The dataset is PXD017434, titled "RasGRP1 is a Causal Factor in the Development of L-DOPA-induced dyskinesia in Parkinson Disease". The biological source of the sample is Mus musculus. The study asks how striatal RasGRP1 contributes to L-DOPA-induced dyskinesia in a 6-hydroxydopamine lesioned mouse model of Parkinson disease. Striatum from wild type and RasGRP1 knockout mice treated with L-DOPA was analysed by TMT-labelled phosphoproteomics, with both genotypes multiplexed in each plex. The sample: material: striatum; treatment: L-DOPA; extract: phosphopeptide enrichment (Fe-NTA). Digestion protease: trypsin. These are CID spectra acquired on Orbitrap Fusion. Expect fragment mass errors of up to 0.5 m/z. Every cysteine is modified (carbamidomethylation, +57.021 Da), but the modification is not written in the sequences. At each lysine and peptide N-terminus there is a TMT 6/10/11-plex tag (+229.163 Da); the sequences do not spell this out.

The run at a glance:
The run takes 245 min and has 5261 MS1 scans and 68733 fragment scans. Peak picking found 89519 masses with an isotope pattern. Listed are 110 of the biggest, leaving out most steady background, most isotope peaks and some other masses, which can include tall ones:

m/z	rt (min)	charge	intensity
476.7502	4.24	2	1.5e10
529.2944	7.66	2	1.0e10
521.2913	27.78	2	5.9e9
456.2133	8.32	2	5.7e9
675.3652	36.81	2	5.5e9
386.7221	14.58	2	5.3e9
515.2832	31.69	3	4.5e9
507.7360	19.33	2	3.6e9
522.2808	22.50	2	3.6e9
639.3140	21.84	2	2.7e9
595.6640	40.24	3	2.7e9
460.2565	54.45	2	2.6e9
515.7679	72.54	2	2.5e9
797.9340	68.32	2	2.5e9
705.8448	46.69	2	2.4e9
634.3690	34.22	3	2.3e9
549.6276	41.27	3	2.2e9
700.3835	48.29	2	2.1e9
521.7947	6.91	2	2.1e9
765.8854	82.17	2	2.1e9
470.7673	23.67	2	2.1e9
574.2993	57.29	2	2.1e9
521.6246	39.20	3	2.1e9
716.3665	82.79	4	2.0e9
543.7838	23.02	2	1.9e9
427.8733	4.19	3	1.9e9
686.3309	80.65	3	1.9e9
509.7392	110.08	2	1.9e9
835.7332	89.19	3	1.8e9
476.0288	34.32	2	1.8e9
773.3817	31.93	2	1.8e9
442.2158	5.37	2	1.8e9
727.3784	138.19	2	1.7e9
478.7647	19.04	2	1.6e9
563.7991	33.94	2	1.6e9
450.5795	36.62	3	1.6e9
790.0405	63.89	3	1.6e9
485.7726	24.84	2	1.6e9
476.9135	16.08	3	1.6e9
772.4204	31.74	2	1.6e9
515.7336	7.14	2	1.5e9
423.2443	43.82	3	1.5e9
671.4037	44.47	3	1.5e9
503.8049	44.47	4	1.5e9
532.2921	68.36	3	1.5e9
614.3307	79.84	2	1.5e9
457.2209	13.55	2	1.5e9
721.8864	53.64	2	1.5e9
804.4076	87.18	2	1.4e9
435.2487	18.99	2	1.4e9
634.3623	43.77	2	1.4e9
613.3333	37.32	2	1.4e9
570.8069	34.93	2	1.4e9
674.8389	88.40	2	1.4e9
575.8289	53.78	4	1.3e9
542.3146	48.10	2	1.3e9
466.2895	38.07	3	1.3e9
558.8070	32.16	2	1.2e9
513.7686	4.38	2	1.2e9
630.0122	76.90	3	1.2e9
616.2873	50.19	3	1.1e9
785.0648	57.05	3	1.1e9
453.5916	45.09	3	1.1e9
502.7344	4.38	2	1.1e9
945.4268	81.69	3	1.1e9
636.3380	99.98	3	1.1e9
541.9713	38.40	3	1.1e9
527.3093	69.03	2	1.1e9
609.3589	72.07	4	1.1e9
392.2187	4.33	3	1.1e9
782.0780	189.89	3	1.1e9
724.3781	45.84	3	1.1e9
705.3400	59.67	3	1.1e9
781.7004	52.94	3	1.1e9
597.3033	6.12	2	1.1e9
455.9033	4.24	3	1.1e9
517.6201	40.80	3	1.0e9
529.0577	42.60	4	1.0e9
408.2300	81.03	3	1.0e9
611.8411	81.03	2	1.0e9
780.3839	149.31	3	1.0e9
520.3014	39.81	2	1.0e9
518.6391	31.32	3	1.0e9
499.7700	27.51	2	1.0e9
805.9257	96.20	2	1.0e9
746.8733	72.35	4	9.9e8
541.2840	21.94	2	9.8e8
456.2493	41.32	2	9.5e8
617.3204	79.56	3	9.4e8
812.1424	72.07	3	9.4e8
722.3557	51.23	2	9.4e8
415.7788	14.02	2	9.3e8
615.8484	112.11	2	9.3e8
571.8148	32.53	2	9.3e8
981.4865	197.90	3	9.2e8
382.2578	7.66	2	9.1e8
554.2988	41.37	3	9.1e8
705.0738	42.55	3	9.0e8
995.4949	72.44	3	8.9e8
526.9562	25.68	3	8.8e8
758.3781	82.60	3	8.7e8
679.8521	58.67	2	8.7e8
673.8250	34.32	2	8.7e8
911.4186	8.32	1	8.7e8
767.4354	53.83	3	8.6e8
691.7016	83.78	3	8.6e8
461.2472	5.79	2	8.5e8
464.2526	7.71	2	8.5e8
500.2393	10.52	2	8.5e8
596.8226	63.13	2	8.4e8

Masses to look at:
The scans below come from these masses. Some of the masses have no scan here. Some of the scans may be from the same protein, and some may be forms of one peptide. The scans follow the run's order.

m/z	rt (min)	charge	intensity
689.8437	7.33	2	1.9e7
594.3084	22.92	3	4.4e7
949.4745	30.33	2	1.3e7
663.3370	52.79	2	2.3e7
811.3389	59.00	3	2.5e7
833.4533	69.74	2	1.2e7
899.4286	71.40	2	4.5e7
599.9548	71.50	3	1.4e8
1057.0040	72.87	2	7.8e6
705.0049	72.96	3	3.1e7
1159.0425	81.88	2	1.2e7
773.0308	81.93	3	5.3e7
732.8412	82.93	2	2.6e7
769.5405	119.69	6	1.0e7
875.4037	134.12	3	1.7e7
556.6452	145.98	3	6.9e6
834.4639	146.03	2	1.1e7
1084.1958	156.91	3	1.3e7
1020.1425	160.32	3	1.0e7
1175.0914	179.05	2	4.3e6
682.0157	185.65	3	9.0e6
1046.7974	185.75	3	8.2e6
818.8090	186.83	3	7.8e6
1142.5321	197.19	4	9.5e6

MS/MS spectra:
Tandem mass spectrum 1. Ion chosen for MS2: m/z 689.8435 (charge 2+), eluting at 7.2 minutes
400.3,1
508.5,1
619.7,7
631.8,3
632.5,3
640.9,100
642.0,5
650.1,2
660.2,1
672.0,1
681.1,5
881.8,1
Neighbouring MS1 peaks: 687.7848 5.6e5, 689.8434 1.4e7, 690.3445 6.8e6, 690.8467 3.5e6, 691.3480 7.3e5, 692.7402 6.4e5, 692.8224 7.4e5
Sequences that fit:
#1 GTGRPNS(+79.97)PQR: 45%
#2 GT(+79.97)GRPNSPQR: 15%
#3 something else: 40%
Same sequence; the site is what is uncertain.
From: CD2 antigen cytoplasmic tail-binding protein 2 (Cd2bp2, Q9CWK3), if the peptide is right
Ion assignments, assuming the first: 400.3 (y3) | 640.9 (precursor-H3PO4^2)

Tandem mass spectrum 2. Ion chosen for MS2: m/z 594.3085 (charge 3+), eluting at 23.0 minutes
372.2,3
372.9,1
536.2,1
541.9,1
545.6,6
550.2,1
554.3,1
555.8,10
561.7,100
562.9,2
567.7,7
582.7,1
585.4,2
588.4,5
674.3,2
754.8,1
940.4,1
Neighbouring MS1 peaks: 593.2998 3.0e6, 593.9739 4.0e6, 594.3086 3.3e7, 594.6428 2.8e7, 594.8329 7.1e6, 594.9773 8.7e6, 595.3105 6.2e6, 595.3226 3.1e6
Sequences that fit:
#1 SKS(+79.97)HESQLGNR: 60%
#2 S(+79.97)KSHESQLGNR: 25%
Same sequence; the site is what is uncertain.
From: Kinase suppressor of Ras 1 (Ksr1, Q61097)
Ion assignments, assuming the first: 372.2 (b3-H3PO4^2) | 561.7 (precursor-H3PO4^3) | 588.4 (precursor-H2O^3) | 940.4 (y8)

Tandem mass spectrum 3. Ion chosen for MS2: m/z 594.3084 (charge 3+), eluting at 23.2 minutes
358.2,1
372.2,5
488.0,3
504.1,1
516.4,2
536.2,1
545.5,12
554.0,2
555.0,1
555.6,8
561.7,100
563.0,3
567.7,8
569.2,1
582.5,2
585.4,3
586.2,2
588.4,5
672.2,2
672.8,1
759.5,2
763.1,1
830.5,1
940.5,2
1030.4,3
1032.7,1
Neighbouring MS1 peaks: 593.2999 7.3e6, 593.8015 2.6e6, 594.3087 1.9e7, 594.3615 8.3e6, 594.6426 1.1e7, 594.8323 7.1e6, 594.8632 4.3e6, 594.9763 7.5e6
Sequences that fit:
#1 S(+79.97)KSHESQLGNR: 30%
#2 SKS(+79.97)HESQLGNR: 25%
#3 SKSHES(+79.97)QLGNR: 5%
#4 something else: 40%
Same sequence; the site is what is uncertain.
From: Kinase suppressor of Ras 1 (Ksr1, Q61097), if the peptide is right
Ion assignments, assuming the first: 372.2 (b3-H3PO4^2) | 545.5 (b5-H2O^2) | 561.7 (precursor-H3PO4^3) | 588.4 (precursor-H2O^3) | 940.5 (y8)

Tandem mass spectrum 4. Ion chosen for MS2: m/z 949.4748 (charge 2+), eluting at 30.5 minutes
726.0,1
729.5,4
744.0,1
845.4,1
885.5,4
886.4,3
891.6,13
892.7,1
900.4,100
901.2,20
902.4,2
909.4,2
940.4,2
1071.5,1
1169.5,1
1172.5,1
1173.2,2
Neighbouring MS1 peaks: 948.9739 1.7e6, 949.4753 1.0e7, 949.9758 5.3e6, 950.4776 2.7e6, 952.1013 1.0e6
Sequences that fit:
#1 SSS(+79.97)SERPEPQQK: 15%
#2 S(+79.97)SSSERPEPQQK: 15%
#3 SS(+79.97)SSERPEPQQK: 15%
#4 SSSS(+79.97)ERPEPQQK: 15%
#5 something else: 40%
Same sequence; the site is what is uncertain.
From: SRSF protein kinase 2 (Srpk2, O54781), if the peptide is right
Ion assignments, assuming the first: 729.5 (y4) | 845.4 (b6-H3PO4) | 900.4 (precursor-H3PO4^2) | 1071.5 (b8-H3PO4)

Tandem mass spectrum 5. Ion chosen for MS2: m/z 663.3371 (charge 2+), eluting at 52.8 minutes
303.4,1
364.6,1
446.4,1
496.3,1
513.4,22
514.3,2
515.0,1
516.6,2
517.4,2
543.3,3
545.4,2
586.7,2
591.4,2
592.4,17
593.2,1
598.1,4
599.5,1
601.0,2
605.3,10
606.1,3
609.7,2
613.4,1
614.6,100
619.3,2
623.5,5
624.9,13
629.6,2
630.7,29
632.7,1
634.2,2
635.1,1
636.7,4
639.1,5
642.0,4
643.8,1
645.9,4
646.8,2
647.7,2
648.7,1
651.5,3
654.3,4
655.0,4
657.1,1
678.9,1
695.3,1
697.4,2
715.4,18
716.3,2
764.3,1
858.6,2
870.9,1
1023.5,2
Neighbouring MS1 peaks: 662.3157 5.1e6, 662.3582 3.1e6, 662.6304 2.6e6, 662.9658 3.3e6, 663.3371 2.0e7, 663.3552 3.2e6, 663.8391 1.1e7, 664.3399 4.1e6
Sequences that fit:
#1 SEVTS(+79.97)PIQR: 30%
#2 something else: 70%
From: Pleckstrin homology domain containing, family A member 5 (Plekha5, E9Q6H8), if the peptide is right
Ion assignments: 513.4 (y4) | 514.3 (y4 isotope) | 614.6 (precursor-H3PO4^2) | 654.3 (precursor-H2O^2) | 715.4 (b5-H3PO4) | 716.3 (b5-H3PO4 isotope) | 1023.5 (b7)

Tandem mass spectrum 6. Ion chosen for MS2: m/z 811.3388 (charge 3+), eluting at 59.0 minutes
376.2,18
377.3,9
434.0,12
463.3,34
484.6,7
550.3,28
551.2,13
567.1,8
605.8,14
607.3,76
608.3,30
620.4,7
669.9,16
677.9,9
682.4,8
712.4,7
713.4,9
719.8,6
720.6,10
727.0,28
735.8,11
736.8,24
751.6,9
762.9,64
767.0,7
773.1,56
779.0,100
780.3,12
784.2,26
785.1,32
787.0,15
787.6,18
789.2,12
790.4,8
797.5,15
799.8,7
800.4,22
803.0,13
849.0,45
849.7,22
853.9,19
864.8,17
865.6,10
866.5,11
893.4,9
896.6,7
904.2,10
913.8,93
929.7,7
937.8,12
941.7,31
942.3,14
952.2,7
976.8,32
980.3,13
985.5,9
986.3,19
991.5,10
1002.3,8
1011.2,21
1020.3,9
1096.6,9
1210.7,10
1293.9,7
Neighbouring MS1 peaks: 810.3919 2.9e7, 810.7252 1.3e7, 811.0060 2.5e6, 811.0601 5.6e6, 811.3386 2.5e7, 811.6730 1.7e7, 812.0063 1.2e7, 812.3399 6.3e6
Sequences that fit:
#1 HSLDS(+79.97)DEEDDDEEGSSK: 80%
#2 HS(+79.97)LDSDEEDDDEEGSSK: 20%
Same sequence; the site is what is uncertain.
From: CD2 antigen cytoplasmic tail-binding protein 2 (Cd2bp2, Q9CWK3)
Ion assignments, assuming the first: 376.2 (y1) | 434.0 (b6-H3PO4^2) | 463.3 (y2) | 550.3 (y3) | 551.2 (y3 isotope) | 567.1 (b3) | 605.8 (y9^2) | 607.3 (y4) | 608.3 (y4 isotope) | 620.4 (b9-H3PO4^2) | 677.9 (b10-H3PO4^2) | 682.4 (b4) | 727.0 (b10^2) | 779.0 (precursor-H3PO4^3) | 784.2 (b11^2) | 799.8 (b12-H3PO4^2) | 849.0 (b12^2) | 913.8 (b13^2) | 941.7 (b14^2) | 980.3 (y7 or b16-H3PO4^2) | 985.5 (b15^2) | 1210.7 (y9)

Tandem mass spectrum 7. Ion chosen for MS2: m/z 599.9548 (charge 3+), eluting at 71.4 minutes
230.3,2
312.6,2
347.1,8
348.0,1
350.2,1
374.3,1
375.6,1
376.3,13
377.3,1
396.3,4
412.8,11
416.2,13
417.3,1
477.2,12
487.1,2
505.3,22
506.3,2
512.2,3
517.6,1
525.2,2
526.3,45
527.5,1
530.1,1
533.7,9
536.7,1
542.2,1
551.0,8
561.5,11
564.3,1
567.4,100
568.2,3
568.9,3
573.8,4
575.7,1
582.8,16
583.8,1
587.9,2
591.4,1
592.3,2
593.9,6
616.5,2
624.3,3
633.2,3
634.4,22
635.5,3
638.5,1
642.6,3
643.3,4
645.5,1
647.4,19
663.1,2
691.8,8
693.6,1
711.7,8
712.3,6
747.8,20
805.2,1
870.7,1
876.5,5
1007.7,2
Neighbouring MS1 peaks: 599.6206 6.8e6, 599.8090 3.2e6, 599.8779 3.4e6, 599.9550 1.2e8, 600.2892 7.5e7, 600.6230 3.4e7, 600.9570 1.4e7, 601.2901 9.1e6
Sequences that fit:
#1 ADAHS(+79.97)MELEEK: 99%
From: Secretogranin-1 (Chgb, P16014)
Ion assignments: 347.1 (b5-H3PO4^2) | 376.3 (y1) | 377.3 (y1 isotope) | 396.3 (b5^2) | 412.8 (b6-H3PO4^2) | 416.2 (b2) | 417.3 (b2 isotope) | 477.2 (b7-H3PO4^2) | 505.3 (y2) | 506.3 (y2 isotope) | 526.3 (b7^2) | 533.7 (b8-H3PO4^2) | 567.4 (precursor-H3PO4^3) | 573.8 (b8-H2O^2) | 582.8 (b8^2) | 624.3 (b4) | 634.4 (y3) | 635.5 (y3 isotope) | 647.4 (b9^2 or y8-H2O^2) | 691.8 (y9^2) | 711.7 (b10^2) | 876.5 (y5)

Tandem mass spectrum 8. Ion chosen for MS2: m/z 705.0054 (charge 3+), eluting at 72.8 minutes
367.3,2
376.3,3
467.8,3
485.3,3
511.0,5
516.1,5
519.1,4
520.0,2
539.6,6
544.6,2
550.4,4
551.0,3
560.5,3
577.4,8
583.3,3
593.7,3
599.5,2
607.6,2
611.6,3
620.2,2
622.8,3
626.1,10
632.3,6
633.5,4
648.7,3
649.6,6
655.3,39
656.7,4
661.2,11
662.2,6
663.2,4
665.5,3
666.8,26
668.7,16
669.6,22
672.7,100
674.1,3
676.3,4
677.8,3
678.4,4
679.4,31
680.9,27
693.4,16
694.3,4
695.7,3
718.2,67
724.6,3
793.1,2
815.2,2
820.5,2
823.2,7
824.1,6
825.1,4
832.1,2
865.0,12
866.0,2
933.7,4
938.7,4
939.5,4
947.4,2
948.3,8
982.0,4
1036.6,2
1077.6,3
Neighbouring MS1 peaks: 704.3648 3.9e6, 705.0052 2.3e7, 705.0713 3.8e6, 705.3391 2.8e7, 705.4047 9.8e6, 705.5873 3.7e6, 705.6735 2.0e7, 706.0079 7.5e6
Sequences that fit:
#1 HIEDS(+79.97)GEKPNTFSN: 99%
From: Secretogranin-1 (Chgb, P16014)
Ion assignments: 626.1 (b12-H2O^3) | 661.2 (y6-H2O or b13^3) | 668.7 (b8-H3PO4^2) | 672.7 (precursor-H3PO4^3) | 679.4 (y6) | 718.2 (b8^2) | 865.0 (b11-H2O^2 or y13-H2O^2) | 948.3 (b6) | 1036.6 (y7) | 1077.6 (b7)

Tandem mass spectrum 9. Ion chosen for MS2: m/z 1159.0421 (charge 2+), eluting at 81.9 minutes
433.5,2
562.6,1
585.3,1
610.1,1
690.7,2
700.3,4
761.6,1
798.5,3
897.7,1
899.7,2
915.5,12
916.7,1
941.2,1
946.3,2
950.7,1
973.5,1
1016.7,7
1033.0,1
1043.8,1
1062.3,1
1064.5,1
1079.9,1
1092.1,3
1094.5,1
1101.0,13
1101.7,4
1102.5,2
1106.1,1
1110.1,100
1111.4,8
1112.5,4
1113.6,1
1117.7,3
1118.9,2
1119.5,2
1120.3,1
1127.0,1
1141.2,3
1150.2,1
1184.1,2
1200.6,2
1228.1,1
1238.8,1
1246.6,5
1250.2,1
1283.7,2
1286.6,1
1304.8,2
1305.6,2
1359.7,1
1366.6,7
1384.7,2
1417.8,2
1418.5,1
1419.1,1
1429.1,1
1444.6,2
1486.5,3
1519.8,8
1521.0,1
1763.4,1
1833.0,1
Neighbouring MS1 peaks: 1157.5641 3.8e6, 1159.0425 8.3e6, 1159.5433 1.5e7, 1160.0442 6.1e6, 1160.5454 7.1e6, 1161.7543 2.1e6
Sequences that fit:
#1 SAS(+79.97)QDCIETTPGAQEGK: 60%
#2 S(+79.97)ASQDCIETTPGAQEGK: 40%
Same sequence; the site is what is uncertain.
From: Amyloid-beta A4 precursor protein-binding family A member 2 (Apba2, P98084)
Ion assignments, assuming the first: 433.5 (y2) | 700.3 (b5-H3PO4) | 798.5 (b5) | 915.5 (y7) | 916.7 (y7 isotope) | 1016.7 (y8) | 1110.1 (precursor-H3PO4^2) | 1117.7 (y9) | 1118.9 (y9 isotope) | 1246.6 (y10) | 1283.7 (b9-H2O) | 1304.8 (b10-H3PO4) | 1305.6 (b10-H3PO4 isotope) | 1519.8 (y12)

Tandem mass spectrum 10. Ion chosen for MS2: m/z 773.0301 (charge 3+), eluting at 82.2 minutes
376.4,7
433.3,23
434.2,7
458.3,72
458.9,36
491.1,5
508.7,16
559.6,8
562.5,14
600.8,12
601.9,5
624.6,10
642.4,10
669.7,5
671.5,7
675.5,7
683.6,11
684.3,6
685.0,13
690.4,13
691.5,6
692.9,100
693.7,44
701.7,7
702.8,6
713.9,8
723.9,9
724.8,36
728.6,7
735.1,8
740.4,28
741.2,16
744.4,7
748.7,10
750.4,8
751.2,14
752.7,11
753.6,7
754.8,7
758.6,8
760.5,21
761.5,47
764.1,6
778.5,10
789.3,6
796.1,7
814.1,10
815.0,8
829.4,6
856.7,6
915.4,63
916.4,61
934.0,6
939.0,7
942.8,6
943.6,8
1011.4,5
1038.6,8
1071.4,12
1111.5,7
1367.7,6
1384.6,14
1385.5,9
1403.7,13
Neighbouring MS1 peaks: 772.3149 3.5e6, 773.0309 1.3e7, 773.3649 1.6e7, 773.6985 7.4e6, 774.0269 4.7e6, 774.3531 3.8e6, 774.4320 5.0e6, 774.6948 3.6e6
Sequences that fit:
#1 SAS(+79.97)QDCIETTPGAQEGK: 85%
#2 S(+79.97)ASQDCIETTPGAQEGK: 15%
Same sequence; the site is what is uncertain.
From: Amyloid-beta A4 precursor protein-binding family A member 2 (Apba2, P98084)
Ion assignments, assuming the first: 376.4 (y1) | 433.3 (y2) | 434.2 (y2 isotope) | 458.3 (y7^2) | 508.7 (y8^2) | 559.6 (y9^2) | 562.5 (y3) | 600.8 (b8^2) | 642.4 (b9-H2O^2) | 671.5 (y11-H2O^2) | 690.4 (y4) | 691.5 (y4 isotope) | 692.9 (b10-H2O^2) | 740.4 (precursor-H3PO4^3) | 744.4 (y5-NH3) | 750.4 (b11^2) | 760.5 (y12^2) | 761.5 (y5) | 814.1 (b13^2) | 829.4 (b14-H3PO4^2) | 915.4 (y7) | 934.0 (b15-H2O^2) | 1071.4 (b7) | 1384.6 (b10-H2O) | 1385.5 (b10-H2O isotope)

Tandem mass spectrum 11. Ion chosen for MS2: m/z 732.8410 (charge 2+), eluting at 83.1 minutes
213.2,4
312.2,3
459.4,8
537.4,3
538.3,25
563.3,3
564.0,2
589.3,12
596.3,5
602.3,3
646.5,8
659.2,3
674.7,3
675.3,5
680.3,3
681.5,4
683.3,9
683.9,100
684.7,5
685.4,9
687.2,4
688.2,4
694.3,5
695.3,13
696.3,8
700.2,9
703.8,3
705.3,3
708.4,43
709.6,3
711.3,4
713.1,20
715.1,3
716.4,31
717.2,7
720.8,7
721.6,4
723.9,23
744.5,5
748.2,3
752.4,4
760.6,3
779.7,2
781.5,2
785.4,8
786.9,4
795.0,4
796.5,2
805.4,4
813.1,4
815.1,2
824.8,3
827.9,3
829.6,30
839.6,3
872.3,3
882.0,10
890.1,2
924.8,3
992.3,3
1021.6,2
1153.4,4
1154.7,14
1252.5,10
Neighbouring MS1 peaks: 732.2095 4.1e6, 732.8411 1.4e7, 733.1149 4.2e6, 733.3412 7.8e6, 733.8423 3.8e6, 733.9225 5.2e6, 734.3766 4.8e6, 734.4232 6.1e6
Sequences that fit:
#1 LMTANS(+79.97)PEVHG: 99%
From: Stannin (Snn, P61807)
Ion assignments: 213.2 (y2) | 312.2 (y3) | 538.3 (y5) | 683.9 (precursor-H3PO4^2) | 687.2 (y6-H2O) | 695.3 (b10^2) | 705.3 (y6) | 723.9 (precursor-H2O^2) | 760.6 (b5) | 829.6 (b6-H3PO4) | 872.3 (y8-H2O) | 1153.4 (b8) | 1154.7 (b9-H3PO4) | 1252.5 (b9)

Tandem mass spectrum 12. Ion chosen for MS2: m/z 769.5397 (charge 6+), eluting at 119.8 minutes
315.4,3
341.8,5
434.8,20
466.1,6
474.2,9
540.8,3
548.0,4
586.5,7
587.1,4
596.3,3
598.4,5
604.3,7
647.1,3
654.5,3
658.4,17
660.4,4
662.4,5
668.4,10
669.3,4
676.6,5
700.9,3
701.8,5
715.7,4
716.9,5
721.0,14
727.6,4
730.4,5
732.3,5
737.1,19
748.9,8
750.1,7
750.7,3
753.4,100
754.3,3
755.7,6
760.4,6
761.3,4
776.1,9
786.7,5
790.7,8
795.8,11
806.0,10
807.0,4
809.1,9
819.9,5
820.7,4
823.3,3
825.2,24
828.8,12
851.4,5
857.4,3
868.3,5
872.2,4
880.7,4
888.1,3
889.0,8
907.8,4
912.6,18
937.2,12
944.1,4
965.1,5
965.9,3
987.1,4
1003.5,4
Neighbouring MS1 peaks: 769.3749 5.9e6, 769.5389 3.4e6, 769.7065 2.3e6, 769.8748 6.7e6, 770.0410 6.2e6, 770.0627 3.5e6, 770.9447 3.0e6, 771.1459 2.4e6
Sequences that fit:
#1 EDAHADPEIQPMKEDDGTFGEYS(+79.97)DAEDHKPLK as its M+1 isotope: 65%
#2 EDAHADPEIQPMKEDDGT(+79.97)FGEYSDAEDHKPLK as its M+1 isotope: 20%
#3 EDAHADPEIQPMKEDDGTFGEY(+79.97)SDAEDHKPLK as its M+1 isotope: 15%
Same sequence; the site is what is uncertain.
From: Neuronal cell adhesion molecule (Nrcam, Q810U4)
Ion assignments, assuming the first: 434.8 (b6^2) | 474.2 (b2) | 586.5 (y3) | 668.4 (b10^2) | 868.3 (b6)

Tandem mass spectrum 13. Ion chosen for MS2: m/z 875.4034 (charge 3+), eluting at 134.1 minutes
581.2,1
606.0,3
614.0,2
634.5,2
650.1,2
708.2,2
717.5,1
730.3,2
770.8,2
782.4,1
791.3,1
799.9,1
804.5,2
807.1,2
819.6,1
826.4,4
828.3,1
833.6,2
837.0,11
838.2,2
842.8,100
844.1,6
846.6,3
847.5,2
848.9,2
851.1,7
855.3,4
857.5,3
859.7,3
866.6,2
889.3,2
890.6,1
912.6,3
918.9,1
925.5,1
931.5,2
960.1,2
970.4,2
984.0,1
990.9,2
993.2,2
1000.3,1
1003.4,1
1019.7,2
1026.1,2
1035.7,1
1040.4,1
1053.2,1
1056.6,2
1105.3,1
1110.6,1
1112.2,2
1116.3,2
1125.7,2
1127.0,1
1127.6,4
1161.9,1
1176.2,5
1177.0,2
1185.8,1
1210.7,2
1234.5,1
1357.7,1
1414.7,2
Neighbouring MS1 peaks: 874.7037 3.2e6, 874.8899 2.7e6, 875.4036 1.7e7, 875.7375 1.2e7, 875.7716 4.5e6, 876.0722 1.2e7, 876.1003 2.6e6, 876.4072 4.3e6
Sequences that fit:
#1 WWQQEEQLGPEES(+79.97)REEVR: 99%
From: Secretogranin-1 (Chgb, P16014)
Ion assignments: 606.0 (y9^2) | 842.8 (precursor-H3PO4^3) | 855.3 (y6) | 1176.2 (b16^2)

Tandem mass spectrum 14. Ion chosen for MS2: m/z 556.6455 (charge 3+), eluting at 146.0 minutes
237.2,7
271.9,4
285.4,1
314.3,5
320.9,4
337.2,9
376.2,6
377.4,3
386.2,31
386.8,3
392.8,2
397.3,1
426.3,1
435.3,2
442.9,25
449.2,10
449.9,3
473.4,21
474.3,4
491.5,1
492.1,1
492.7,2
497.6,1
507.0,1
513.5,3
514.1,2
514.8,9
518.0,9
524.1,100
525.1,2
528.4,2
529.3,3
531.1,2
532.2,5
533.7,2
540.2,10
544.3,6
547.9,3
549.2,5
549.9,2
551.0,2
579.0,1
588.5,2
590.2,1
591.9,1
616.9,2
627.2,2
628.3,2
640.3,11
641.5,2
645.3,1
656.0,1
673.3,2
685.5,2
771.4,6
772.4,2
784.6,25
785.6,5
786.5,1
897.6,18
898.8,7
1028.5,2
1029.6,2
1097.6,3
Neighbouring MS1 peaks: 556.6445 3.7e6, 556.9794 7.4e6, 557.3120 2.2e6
Sequences that fit:
#1 VLAN(+0.98)GVLMS(+79.97)PK: 90%
From: Serine/threonine-protein kinase LMTK3 (Lmtk3, Q5XJV6)
Ion assignments: 237.2 (y2^2) | 271.9 (y3-H3PO4^2) | 320.9 (y3^2) | 337.2 (y4-H3PO4^2) | 376.2 (y1) | 386.2 (y4^2) | 442.9 (y5^2) | 449.2 (b7^2) | 473.4 (y2) | 474.3 (y2 isotope) | 513.5 (b3) | 514.8 (b8^2) | 524.1 (precursor-H3PO4^3) | 529.3 (y8-H3PO4^2) | 640.3 (y3) | 641.5 (y3 isotope) | 771.4 (y4) | 772.4 (y4 isotope) | 784.6 (b6) | 785.6 (b6 isotope) | 897.6 (b7) | 1097.6 (b9-H3PO4)

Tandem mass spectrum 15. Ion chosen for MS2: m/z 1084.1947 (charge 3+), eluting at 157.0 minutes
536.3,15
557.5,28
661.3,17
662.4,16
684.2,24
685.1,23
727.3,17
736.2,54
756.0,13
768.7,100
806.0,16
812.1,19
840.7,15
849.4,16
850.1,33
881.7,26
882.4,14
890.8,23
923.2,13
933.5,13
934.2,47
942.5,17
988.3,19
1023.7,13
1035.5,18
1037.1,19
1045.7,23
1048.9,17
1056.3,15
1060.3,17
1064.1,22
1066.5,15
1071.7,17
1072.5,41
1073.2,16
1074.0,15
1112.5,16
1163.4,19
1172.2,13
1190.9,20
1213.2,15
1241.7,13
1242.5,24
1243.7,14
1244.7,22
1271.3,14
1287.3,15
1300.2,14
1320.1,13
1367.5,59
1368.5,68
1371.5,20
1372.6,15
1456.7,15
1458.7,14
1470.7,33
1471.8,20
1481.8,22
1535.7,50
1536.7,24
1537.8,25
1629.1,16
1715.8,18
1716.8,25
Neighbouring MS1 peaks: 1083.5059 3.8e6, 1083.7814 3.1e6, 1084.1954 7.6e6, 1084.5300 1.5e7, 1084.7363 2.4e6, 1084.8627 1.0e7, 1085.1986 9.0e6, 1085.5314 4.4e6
Sequences that fit:
#1 LLTPNPGYGTQVGTSPAPTT(+79.97)PTEEEDLR: 80%
#2 LLTPNPGYGTQVGTSPAPT(+79.97)TPTEEEDLR: 5%
#3 something else: 15%
Same sequence; the site is what is uncertain.
From: Mucolipin-1 (Mcoln1, Q99J21)
Ion assignments, assuming the first: 557.5 (b3) | 661.3 (y5) | 736.2 (b12^2) | 768.7 (y13^2 or b5) | 806.0 (b14-H2O^2) | 812.1 (y14^2) | 849.4 (b15-H2O^2) | 890.8 (y16^2) | 933.5 (b17-H2O^2) | 942.5 (b17^2) | 988.3 (y8) | 1242.5 (y23^2) | 1243.7 (b10) | 1367.5 (y11) | 1371.5 (b11) | 1372.6 (b11 isotope) | 1470.7 (b12) | 1471.8 (b12 isotope) | 1535.7 (y13) | 1536.7 (y13 isotope) | 1629.1 (b14) | 1715.8 (b15)

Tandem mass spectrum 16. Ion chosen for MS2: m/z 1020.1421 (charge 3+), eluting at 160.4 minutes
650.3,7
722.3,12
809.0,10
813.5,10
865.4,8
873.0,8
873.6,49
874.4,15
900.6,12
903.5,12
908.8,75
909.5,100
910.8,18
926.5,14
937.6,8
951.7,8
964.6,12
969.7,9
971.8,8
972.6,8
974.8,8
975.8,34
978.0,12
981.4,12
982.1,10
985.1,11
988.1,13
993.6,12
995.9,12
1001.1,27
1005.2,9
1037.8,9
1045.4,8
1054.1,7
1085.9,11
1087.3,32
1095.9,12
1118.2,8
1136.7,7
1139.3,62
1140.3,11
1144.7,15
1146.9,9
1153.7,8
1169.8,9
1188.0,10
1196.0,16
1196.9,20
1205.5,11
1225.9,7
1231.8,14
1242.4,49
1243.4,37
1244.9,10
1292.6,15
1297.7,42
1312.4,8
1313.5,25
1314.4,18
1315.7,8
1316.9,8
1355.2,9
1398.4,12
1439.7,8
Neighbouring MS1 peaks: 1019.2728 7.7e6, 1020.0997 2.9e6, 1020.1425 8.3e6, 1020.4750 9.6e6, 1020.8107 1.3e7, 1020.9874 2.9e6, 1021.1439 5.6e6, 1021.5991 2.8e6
Sequences that fit:
#1 EKEPAEGNESSEAPS(+79.97)PVNAMNSFV: 70%
#2 EKEPAEGNESSEAPSPVNAMNS(+79.97)FV: 15%
Same sequence; the site is what is uncertain.
From: Neuronal cell adhesion molecule (Nrcam, Q810U4)
Ion assignments, assuming the first: 650.3 (y6-H2O) | 809.0 (b11^2) | 873.6 (b12^2) | 908.8 (b13^2) | 1139.3 (b17^2) | 1196.0 (b18^2) | 1231.8 (b19^2) | 1242.4 (y11) | 1243.4 (y11 isotope) | 1313.5 (y12) | 1314.4 (y12 isotope)

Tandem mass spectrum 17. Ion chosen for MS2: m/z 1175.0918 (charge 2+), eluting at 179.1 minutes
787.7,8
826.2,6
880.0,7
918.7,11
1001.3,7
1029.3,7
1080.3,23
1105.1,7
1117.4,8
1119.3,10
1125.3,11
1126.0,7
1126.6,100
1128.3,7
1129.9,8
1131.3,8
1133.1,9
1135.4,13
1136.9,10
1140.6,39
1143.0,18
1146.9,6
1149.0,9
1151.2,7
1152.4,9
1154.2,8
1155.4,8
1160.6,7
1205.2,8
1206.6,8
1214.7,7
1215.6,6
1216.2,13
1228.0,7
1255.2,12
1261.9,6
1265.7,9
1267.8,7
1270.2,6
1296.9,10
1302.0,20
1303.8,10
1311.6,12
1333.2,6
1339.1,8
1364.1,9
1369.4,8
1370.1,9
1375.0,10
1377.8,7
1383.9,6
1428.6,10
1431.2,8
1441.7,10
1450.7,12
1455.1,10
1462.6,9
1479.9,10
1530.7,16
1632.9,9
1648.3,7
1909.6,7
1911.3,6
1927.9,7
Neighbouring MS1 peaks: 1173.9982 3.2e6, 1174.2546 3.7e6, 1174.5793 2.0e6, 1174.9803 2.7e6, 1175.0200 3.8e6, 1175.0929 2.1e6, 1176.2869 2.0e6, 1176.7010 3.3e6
Sequences that fit:
#1 LPS(+79.97)IVVEPTEGEVESGELR: 80%
#2 LPSIVVEPT(+79.97)EGEVESGELR: 5%
Same sequence; the site is what is uncertain.
From: Protein LBH (Lbh, Q9CX60)
Ion assignments, assuming the first: 918.7 (b6 or y8) | 1228.0 (b9-H2O) | 1375.0 (b10) | 1530.7 (y14)

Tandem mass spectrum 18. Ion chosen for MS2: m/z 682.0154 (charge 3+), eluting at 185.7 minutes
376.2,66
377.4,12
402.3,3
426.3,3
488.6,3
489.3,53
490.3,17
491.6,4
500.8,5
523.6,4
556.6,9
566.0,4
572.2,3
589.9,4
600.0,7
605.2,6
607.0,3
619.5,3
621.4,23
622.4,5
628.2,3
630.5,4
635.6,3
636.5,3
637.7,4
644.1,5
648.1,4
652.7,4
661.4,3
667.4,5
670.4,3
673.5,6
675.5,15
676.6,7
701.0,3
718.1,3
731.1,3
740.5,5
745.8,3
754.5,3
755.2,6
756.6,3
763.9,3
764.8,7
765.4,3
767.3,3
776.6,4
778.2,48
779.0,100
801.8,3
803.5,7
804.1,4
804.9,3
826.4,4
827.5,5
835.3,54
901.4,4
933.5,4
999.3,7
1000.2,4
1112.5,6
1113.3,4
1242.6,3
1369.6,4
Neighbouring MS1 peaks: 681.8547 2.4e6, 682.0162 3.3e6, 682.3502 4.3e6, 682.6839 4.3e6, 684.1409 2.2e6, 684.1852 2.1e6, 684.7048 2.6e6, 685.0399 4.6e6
Sequences that fit:
#1 TNS(+79.97)MQQLEQWIK: 85%
#2 T(+79.97)NSMQQLEQWIK: 15%
Same sequence; the site is what is uncertain.
From: Pleckstrin homology domain containing, family A member 5 (Plekha5, E9Q6H8)
Ion assignments, assuming the first: 376.2 (y1) | 377.4 (y1 isotope) | 489.3 (y2) | 490.3 (y2 isotope) | 556.6 (b7^2) | 572.2 (b8-H3PO4^2) | 621.4 (b8^2) | 675.5 (y3) | 676.6 (y3 isotope) | 778.2 (b10^2) | 803.5 (y4) | 835.3 (b11^2) | 901.4 (b6-H3PO4) | 999.3 (b6) | 1000.2 (b6 isotope) | 1112.5 (b7) | 1113.3 (b7 isotope) | 1369.6 (b9)

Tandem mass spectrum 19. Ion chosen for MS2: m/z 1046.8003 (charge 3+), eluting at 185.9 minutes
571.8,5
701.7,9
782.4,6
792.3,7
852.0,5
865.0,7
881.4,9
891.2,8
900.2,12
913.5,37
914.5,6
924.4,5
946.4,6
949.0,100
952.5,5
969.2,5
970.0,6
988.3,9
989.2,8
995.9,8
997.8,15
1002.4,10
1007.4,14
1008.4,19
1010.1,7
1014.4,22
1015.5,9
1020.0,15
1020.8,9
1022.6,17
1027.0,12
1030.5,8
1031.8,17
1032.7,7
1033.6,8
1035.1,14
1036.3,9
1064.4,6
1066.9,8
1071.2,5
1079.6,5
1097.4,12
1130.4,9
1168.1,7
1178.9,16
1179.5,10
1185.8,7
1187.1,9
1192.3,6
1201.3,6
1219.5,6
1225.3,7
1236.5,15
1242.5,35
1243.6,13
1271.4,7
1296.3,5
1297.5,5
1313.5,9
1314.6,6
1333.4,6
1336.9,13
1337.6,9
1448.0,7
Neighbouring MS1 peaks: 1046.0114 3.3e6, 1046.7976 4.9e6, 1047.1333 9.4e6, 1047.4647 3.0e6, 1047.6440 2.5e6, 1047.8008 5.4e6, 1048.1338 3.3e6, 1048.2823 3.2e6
Sequences that fit:
#1 EKEPAEGNESS(+79.97)EAPS(+79.97)PVNAMNSFV: 45%
#2 EKEPAEGNES(+79.97)SEAPS(+79.97)PVNAMNSFV: 40%
Same sequence; the site is what is uncertain.
From: Neuronal cell adhesion molecule (Nrcam, Q810U4)
Ion assignments, assuming the first: 571.8 (b6^2) | 782.4 (y7) | 881.4 (y8) | 900.2 (b13-H3PO4^2) | 913.5 (b12^2) | 949.0 (b13^2) | 997.8 (b14^2) | 1014.4 (precursor-H3PO4^3) | 1130.4 (b17-H3PO4^2) | 1178.9 (b17^2) | 1187.1 (b18-H3PO4^2) | 1236.5 (b18^2) | 1242.5 (y11) | 1243.6 (y11 isotope) | 1313.5 (y12) | 1314.6 (y12 isotope) | 1336.9 (b20^2)

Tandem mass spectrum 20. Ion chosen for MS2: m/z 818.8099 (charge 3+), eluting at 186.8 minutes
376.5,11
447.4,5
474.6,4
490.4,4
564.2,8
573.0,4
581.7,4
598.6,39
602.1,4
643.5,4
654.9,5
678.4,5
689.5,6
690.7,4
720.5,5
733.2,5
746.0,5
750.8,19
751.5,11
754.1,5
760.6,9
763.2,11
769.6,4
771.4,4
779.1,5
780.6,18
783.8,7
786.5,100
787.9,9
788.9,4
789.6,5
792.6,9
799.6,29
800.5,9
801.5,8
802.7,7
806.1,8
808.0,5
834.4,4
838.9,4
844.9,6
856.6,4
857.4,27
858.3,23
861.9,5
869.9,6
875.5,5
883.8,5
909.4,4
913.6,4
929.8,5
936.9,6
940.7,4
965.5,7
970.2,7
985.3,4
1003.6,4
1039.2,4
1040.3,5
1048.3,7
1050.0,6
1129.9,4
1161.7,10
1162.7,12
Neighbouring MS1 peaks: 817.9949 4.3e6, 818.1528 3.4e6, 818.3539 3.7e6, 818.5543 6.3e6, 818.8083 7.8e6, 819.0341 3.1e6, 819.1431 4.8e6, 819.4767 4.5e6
Sequences that fit:
#1 QILSADLRS(+79.97)PVYLTVLK: 98%
From: Puromycin-sensitive aminopeptidase (Npepps, Q11011)
Ion assignments: 376.5 (y1) | 598.6 (b9-H3PO4^2) | 689.5 (y4) | 750.8 (y11-H3PO4^2) | 786.5 (precursor-H3PO4^3) | 799.6 (y11^2) | 808.0 (y12-H3PO4^2) | 834.4 (b13-H3PO4^2) | 857.4 (b6) | 965.5 (y6) | 1161.7 (y8)

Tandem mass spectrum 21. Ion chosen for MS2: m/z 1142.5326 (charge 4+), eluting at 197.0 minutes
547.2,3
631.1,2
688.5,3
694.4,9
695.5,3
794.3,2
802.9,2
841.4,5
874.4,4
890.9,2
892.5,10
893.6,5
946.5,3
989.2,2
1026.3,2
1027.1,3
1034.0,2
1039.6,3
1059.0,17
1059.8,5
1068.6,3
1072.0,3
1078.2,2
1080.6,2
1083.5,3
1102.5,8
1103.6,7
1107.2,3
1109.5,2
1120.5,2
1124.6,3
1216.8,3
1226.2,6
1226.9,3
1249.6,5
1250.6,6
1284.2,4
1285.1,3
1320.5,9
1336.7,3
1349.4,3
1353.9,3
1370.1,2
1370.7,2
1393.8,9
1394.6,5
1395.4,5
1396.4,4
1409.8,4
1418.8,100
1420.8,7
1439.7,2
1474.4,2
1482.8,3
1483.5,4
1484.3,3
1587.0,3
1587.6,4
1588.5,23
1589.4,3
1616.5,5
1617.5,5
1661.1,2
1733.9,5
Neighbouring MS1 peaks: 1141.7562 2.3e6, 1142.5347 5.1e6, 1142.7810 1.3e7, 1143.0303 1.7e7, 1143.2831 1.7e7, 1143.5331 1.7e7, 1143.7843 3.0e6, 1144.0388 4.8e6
Sequences that fit:
#1 TSEFPTPLFSGPLEPVACGSVISEGSPLTEQEESS(+79.97)PSHDR: 45%
#2 TSEFPTPLFSGPLEPVACGSVISEGS(+79.97)PLTEQEESSPSHDR: 15%
#3 TSEFPTPLFSGPLEPVACGSVISEGSPLTEQEESSPS(+79.97)HDR: 10%
#4 TSEFPTPLFSGPLEPVACGSVISEGSPLTEQEES(+79.97)SPSHDR: 10%
#5 something else: 20%
Same sequence; the site is what is uncertain.
From: SRSF protein kinase 2 (Srpk2, O54781)
Ion assignments, assuming the first: 547.2 (b3) | 694.4 (b4) | 695.5 (b4 isotope) | 892.5 (b6) | 893.6 (b6 isotope) | 1034.0 (y19-H3PO4^2) | 1059.0 (y29^3) | 1102.5 (b8) | 1103.6 (b8 isotope) | 1320.5 (y24^2 or y25-H3PO4^2) | 1336.7 (b10) | 1393.8 (b11) | 1394.6 (b11 isotope) | 1395.4 (b25^2) | 1482.8 (y27^2) | 1587.6 (y29^2) | 1616.5 (y30^2)

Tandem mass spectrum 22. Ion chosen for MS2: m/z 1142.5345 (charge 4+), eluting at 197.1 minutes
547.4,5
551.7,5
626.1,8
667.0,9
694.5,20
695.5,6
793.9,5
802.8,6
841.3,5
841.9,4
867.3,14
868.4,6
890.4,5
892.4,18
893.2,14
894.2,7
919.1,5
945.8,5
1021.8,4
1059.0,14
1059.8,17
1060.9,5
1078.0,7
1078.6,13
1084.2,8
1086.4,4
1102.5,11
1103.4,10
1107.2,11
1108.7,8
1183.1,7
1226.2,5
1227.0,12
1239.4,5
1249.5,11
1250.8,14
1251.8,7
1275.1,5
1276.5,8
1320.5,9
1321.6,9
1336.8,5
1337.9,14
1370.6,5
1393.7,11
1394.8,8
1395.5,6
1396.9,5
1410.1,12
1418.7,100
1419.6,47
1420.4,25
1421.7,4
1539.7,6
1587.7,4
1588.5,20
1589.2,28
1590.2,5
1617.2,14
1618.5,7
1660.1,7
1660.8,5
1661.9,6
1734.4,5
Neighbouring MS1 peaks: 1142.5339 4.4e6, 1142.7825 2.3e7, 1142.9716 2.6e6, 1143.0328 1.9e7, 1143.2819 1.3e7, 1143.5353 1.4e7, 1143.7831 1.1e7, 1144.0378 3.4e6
Sequences that fit:
#1 TSEFPTPLFSGPLEPVACGSVISEGSPLTEQEESS(+79.97)PSHDR: 60%
#2 TSEFPTPLFSGPLEPVACGSVISEGSPLTEQEESSPS(+79.97)HDR: 15%
#3 TSEFPTPLFSGPLEPVACGSVISEGSPLTEQEES(+79.97)SPSHDR: 10%
#4 something else: 15%
Same sequence; the site is what is uncertain.
From: SRSF protein kinase 2 (Srpk2, O54781)
Ion assignments, assuming the first: 626.1 (y10^2) | 892.4 (b6) | 1059.0 (y29^3) | 1102.5 (b8) | 1103.4 (b8 isotope) | 1249.5 (b9 or b22-H2O^2) | 1320.5 (y24^2 or y25-H3PO4^2) | 1393.7 (b11) | 1394.8 (b11 isotope) | 1587.7 (y29^2) | 1660.1 (y31^2)

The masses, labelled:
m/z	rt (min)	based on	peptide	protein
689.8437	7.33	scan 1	GTGRPNS(+79.97)PQR (only a guess)	Cd2bp2, if the peptide is right
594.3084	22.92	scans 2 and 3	SKS(+79.97)HESQLGNR (site uncertain)	Ksr1
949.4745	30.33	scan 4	SSS(+79.97)SERPEPQQK (only a guess)	Srpk2, if the peptide is right
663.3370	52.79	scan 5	SEVTS(+79.97)PIQR (only a guess)	Plekha5, if the peptide is right
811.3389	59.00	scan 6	HSLDS(+79.97)DEEDDDEEGSSK (site uncertain)	Cd2bp2
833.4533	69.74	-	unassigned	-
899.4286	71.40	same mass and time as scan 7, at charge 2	ADAHS(+79.97)MELEEK	Chgb
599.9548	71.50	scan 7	ADAHS(+79.97)MELEEK	Chgb
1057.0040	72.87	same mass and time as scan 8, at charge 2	HIEDS(+79.97)GEKPNTFSN	Chgb
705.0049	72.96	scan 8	HIEDS(+79.97)GEKPNTFSN	Chgb
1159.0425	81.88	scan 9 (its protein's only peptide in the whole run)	SAS(+79.97)QDCIETTPGAQEGK (site uncertain)	Apba2 (rests on one peptide)
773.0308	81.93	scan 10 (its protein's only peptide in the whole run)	SAS(+79.97)QDCIETTPGAQEGK (site uncertain)	Apba2 (rests on one peptide)
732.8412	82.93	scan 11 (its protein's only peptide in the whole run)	LMTANS(+79.97)PEVHG	Snn (rests on one peptide)
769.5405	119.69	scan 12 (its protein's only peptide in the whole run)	EDAHADPEIQPMKEDDGTFGEYS(+79.97)DAEDHKPLK as its M+1 isotope (site uncertain)	Nrcam (rests on one peptide)
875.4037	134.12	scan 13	WWQQEEQLGPEES(+79.97)REEVR	Chgb
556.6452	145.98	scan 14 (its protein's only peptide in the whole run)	VLAN(+0.98)GVLMS(+79.97)PK	Lmtk3 (rests on one peptide)
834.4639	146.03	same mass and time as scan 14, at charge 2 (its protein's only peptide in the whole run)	VLAN(+0.98)GVLMS(+79.97)PK	Lmtk3 (rests on one peptide)
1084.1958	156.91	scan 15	LLTPNPGYGTQVGTSPAPTT(+79.97)PTEEEDLR (site uncertain)	Mcoln1
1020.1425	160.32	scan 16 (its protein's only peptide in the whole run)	EKEPAEGNESSEAPS(+79.97)PVNAMNSFV (site uncertain)	Nrcam (rests on one peptide)
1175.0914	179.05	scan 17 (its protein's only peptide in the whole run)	LPS(+79.97)IVVEPTEGEVESGELR (site uncertain)	Lbh (rests on one peptide)
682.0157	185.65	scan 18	TNS(+79.97)MQQLEQWIK (site uncertain)	Plekha5
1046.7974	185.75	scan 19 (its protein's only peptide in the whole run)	EKEPAEGNESS(+79.97)EAPS(+79.97)PVNAMNSFV (site uncertain)	Nrcam (rests on one peptide)
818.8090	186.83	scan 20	QILSADLRS(+79.97)PVYLTVLK	Npepps
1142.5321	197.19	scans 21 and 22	TSEFPTPLFSGPLEPVACGSVISEGSPLTEQEESS(+79.97)PSHDR (site uncertain)	Srpk2

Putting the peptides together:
- Scans 7, 8 and 13: 3 peptides of Secretogranin-1 (Chgb, P16014). These scans cover residues 186-199, 216-226 and 481-498 of its 677 residues.
- Scans 12, 16 and 19: 2 peptides of Neuronal cell adhesion molecule (Nrcam, Q810U4). These scans cover residues 1156-1187 and 1233-1256 of its 1256 residues.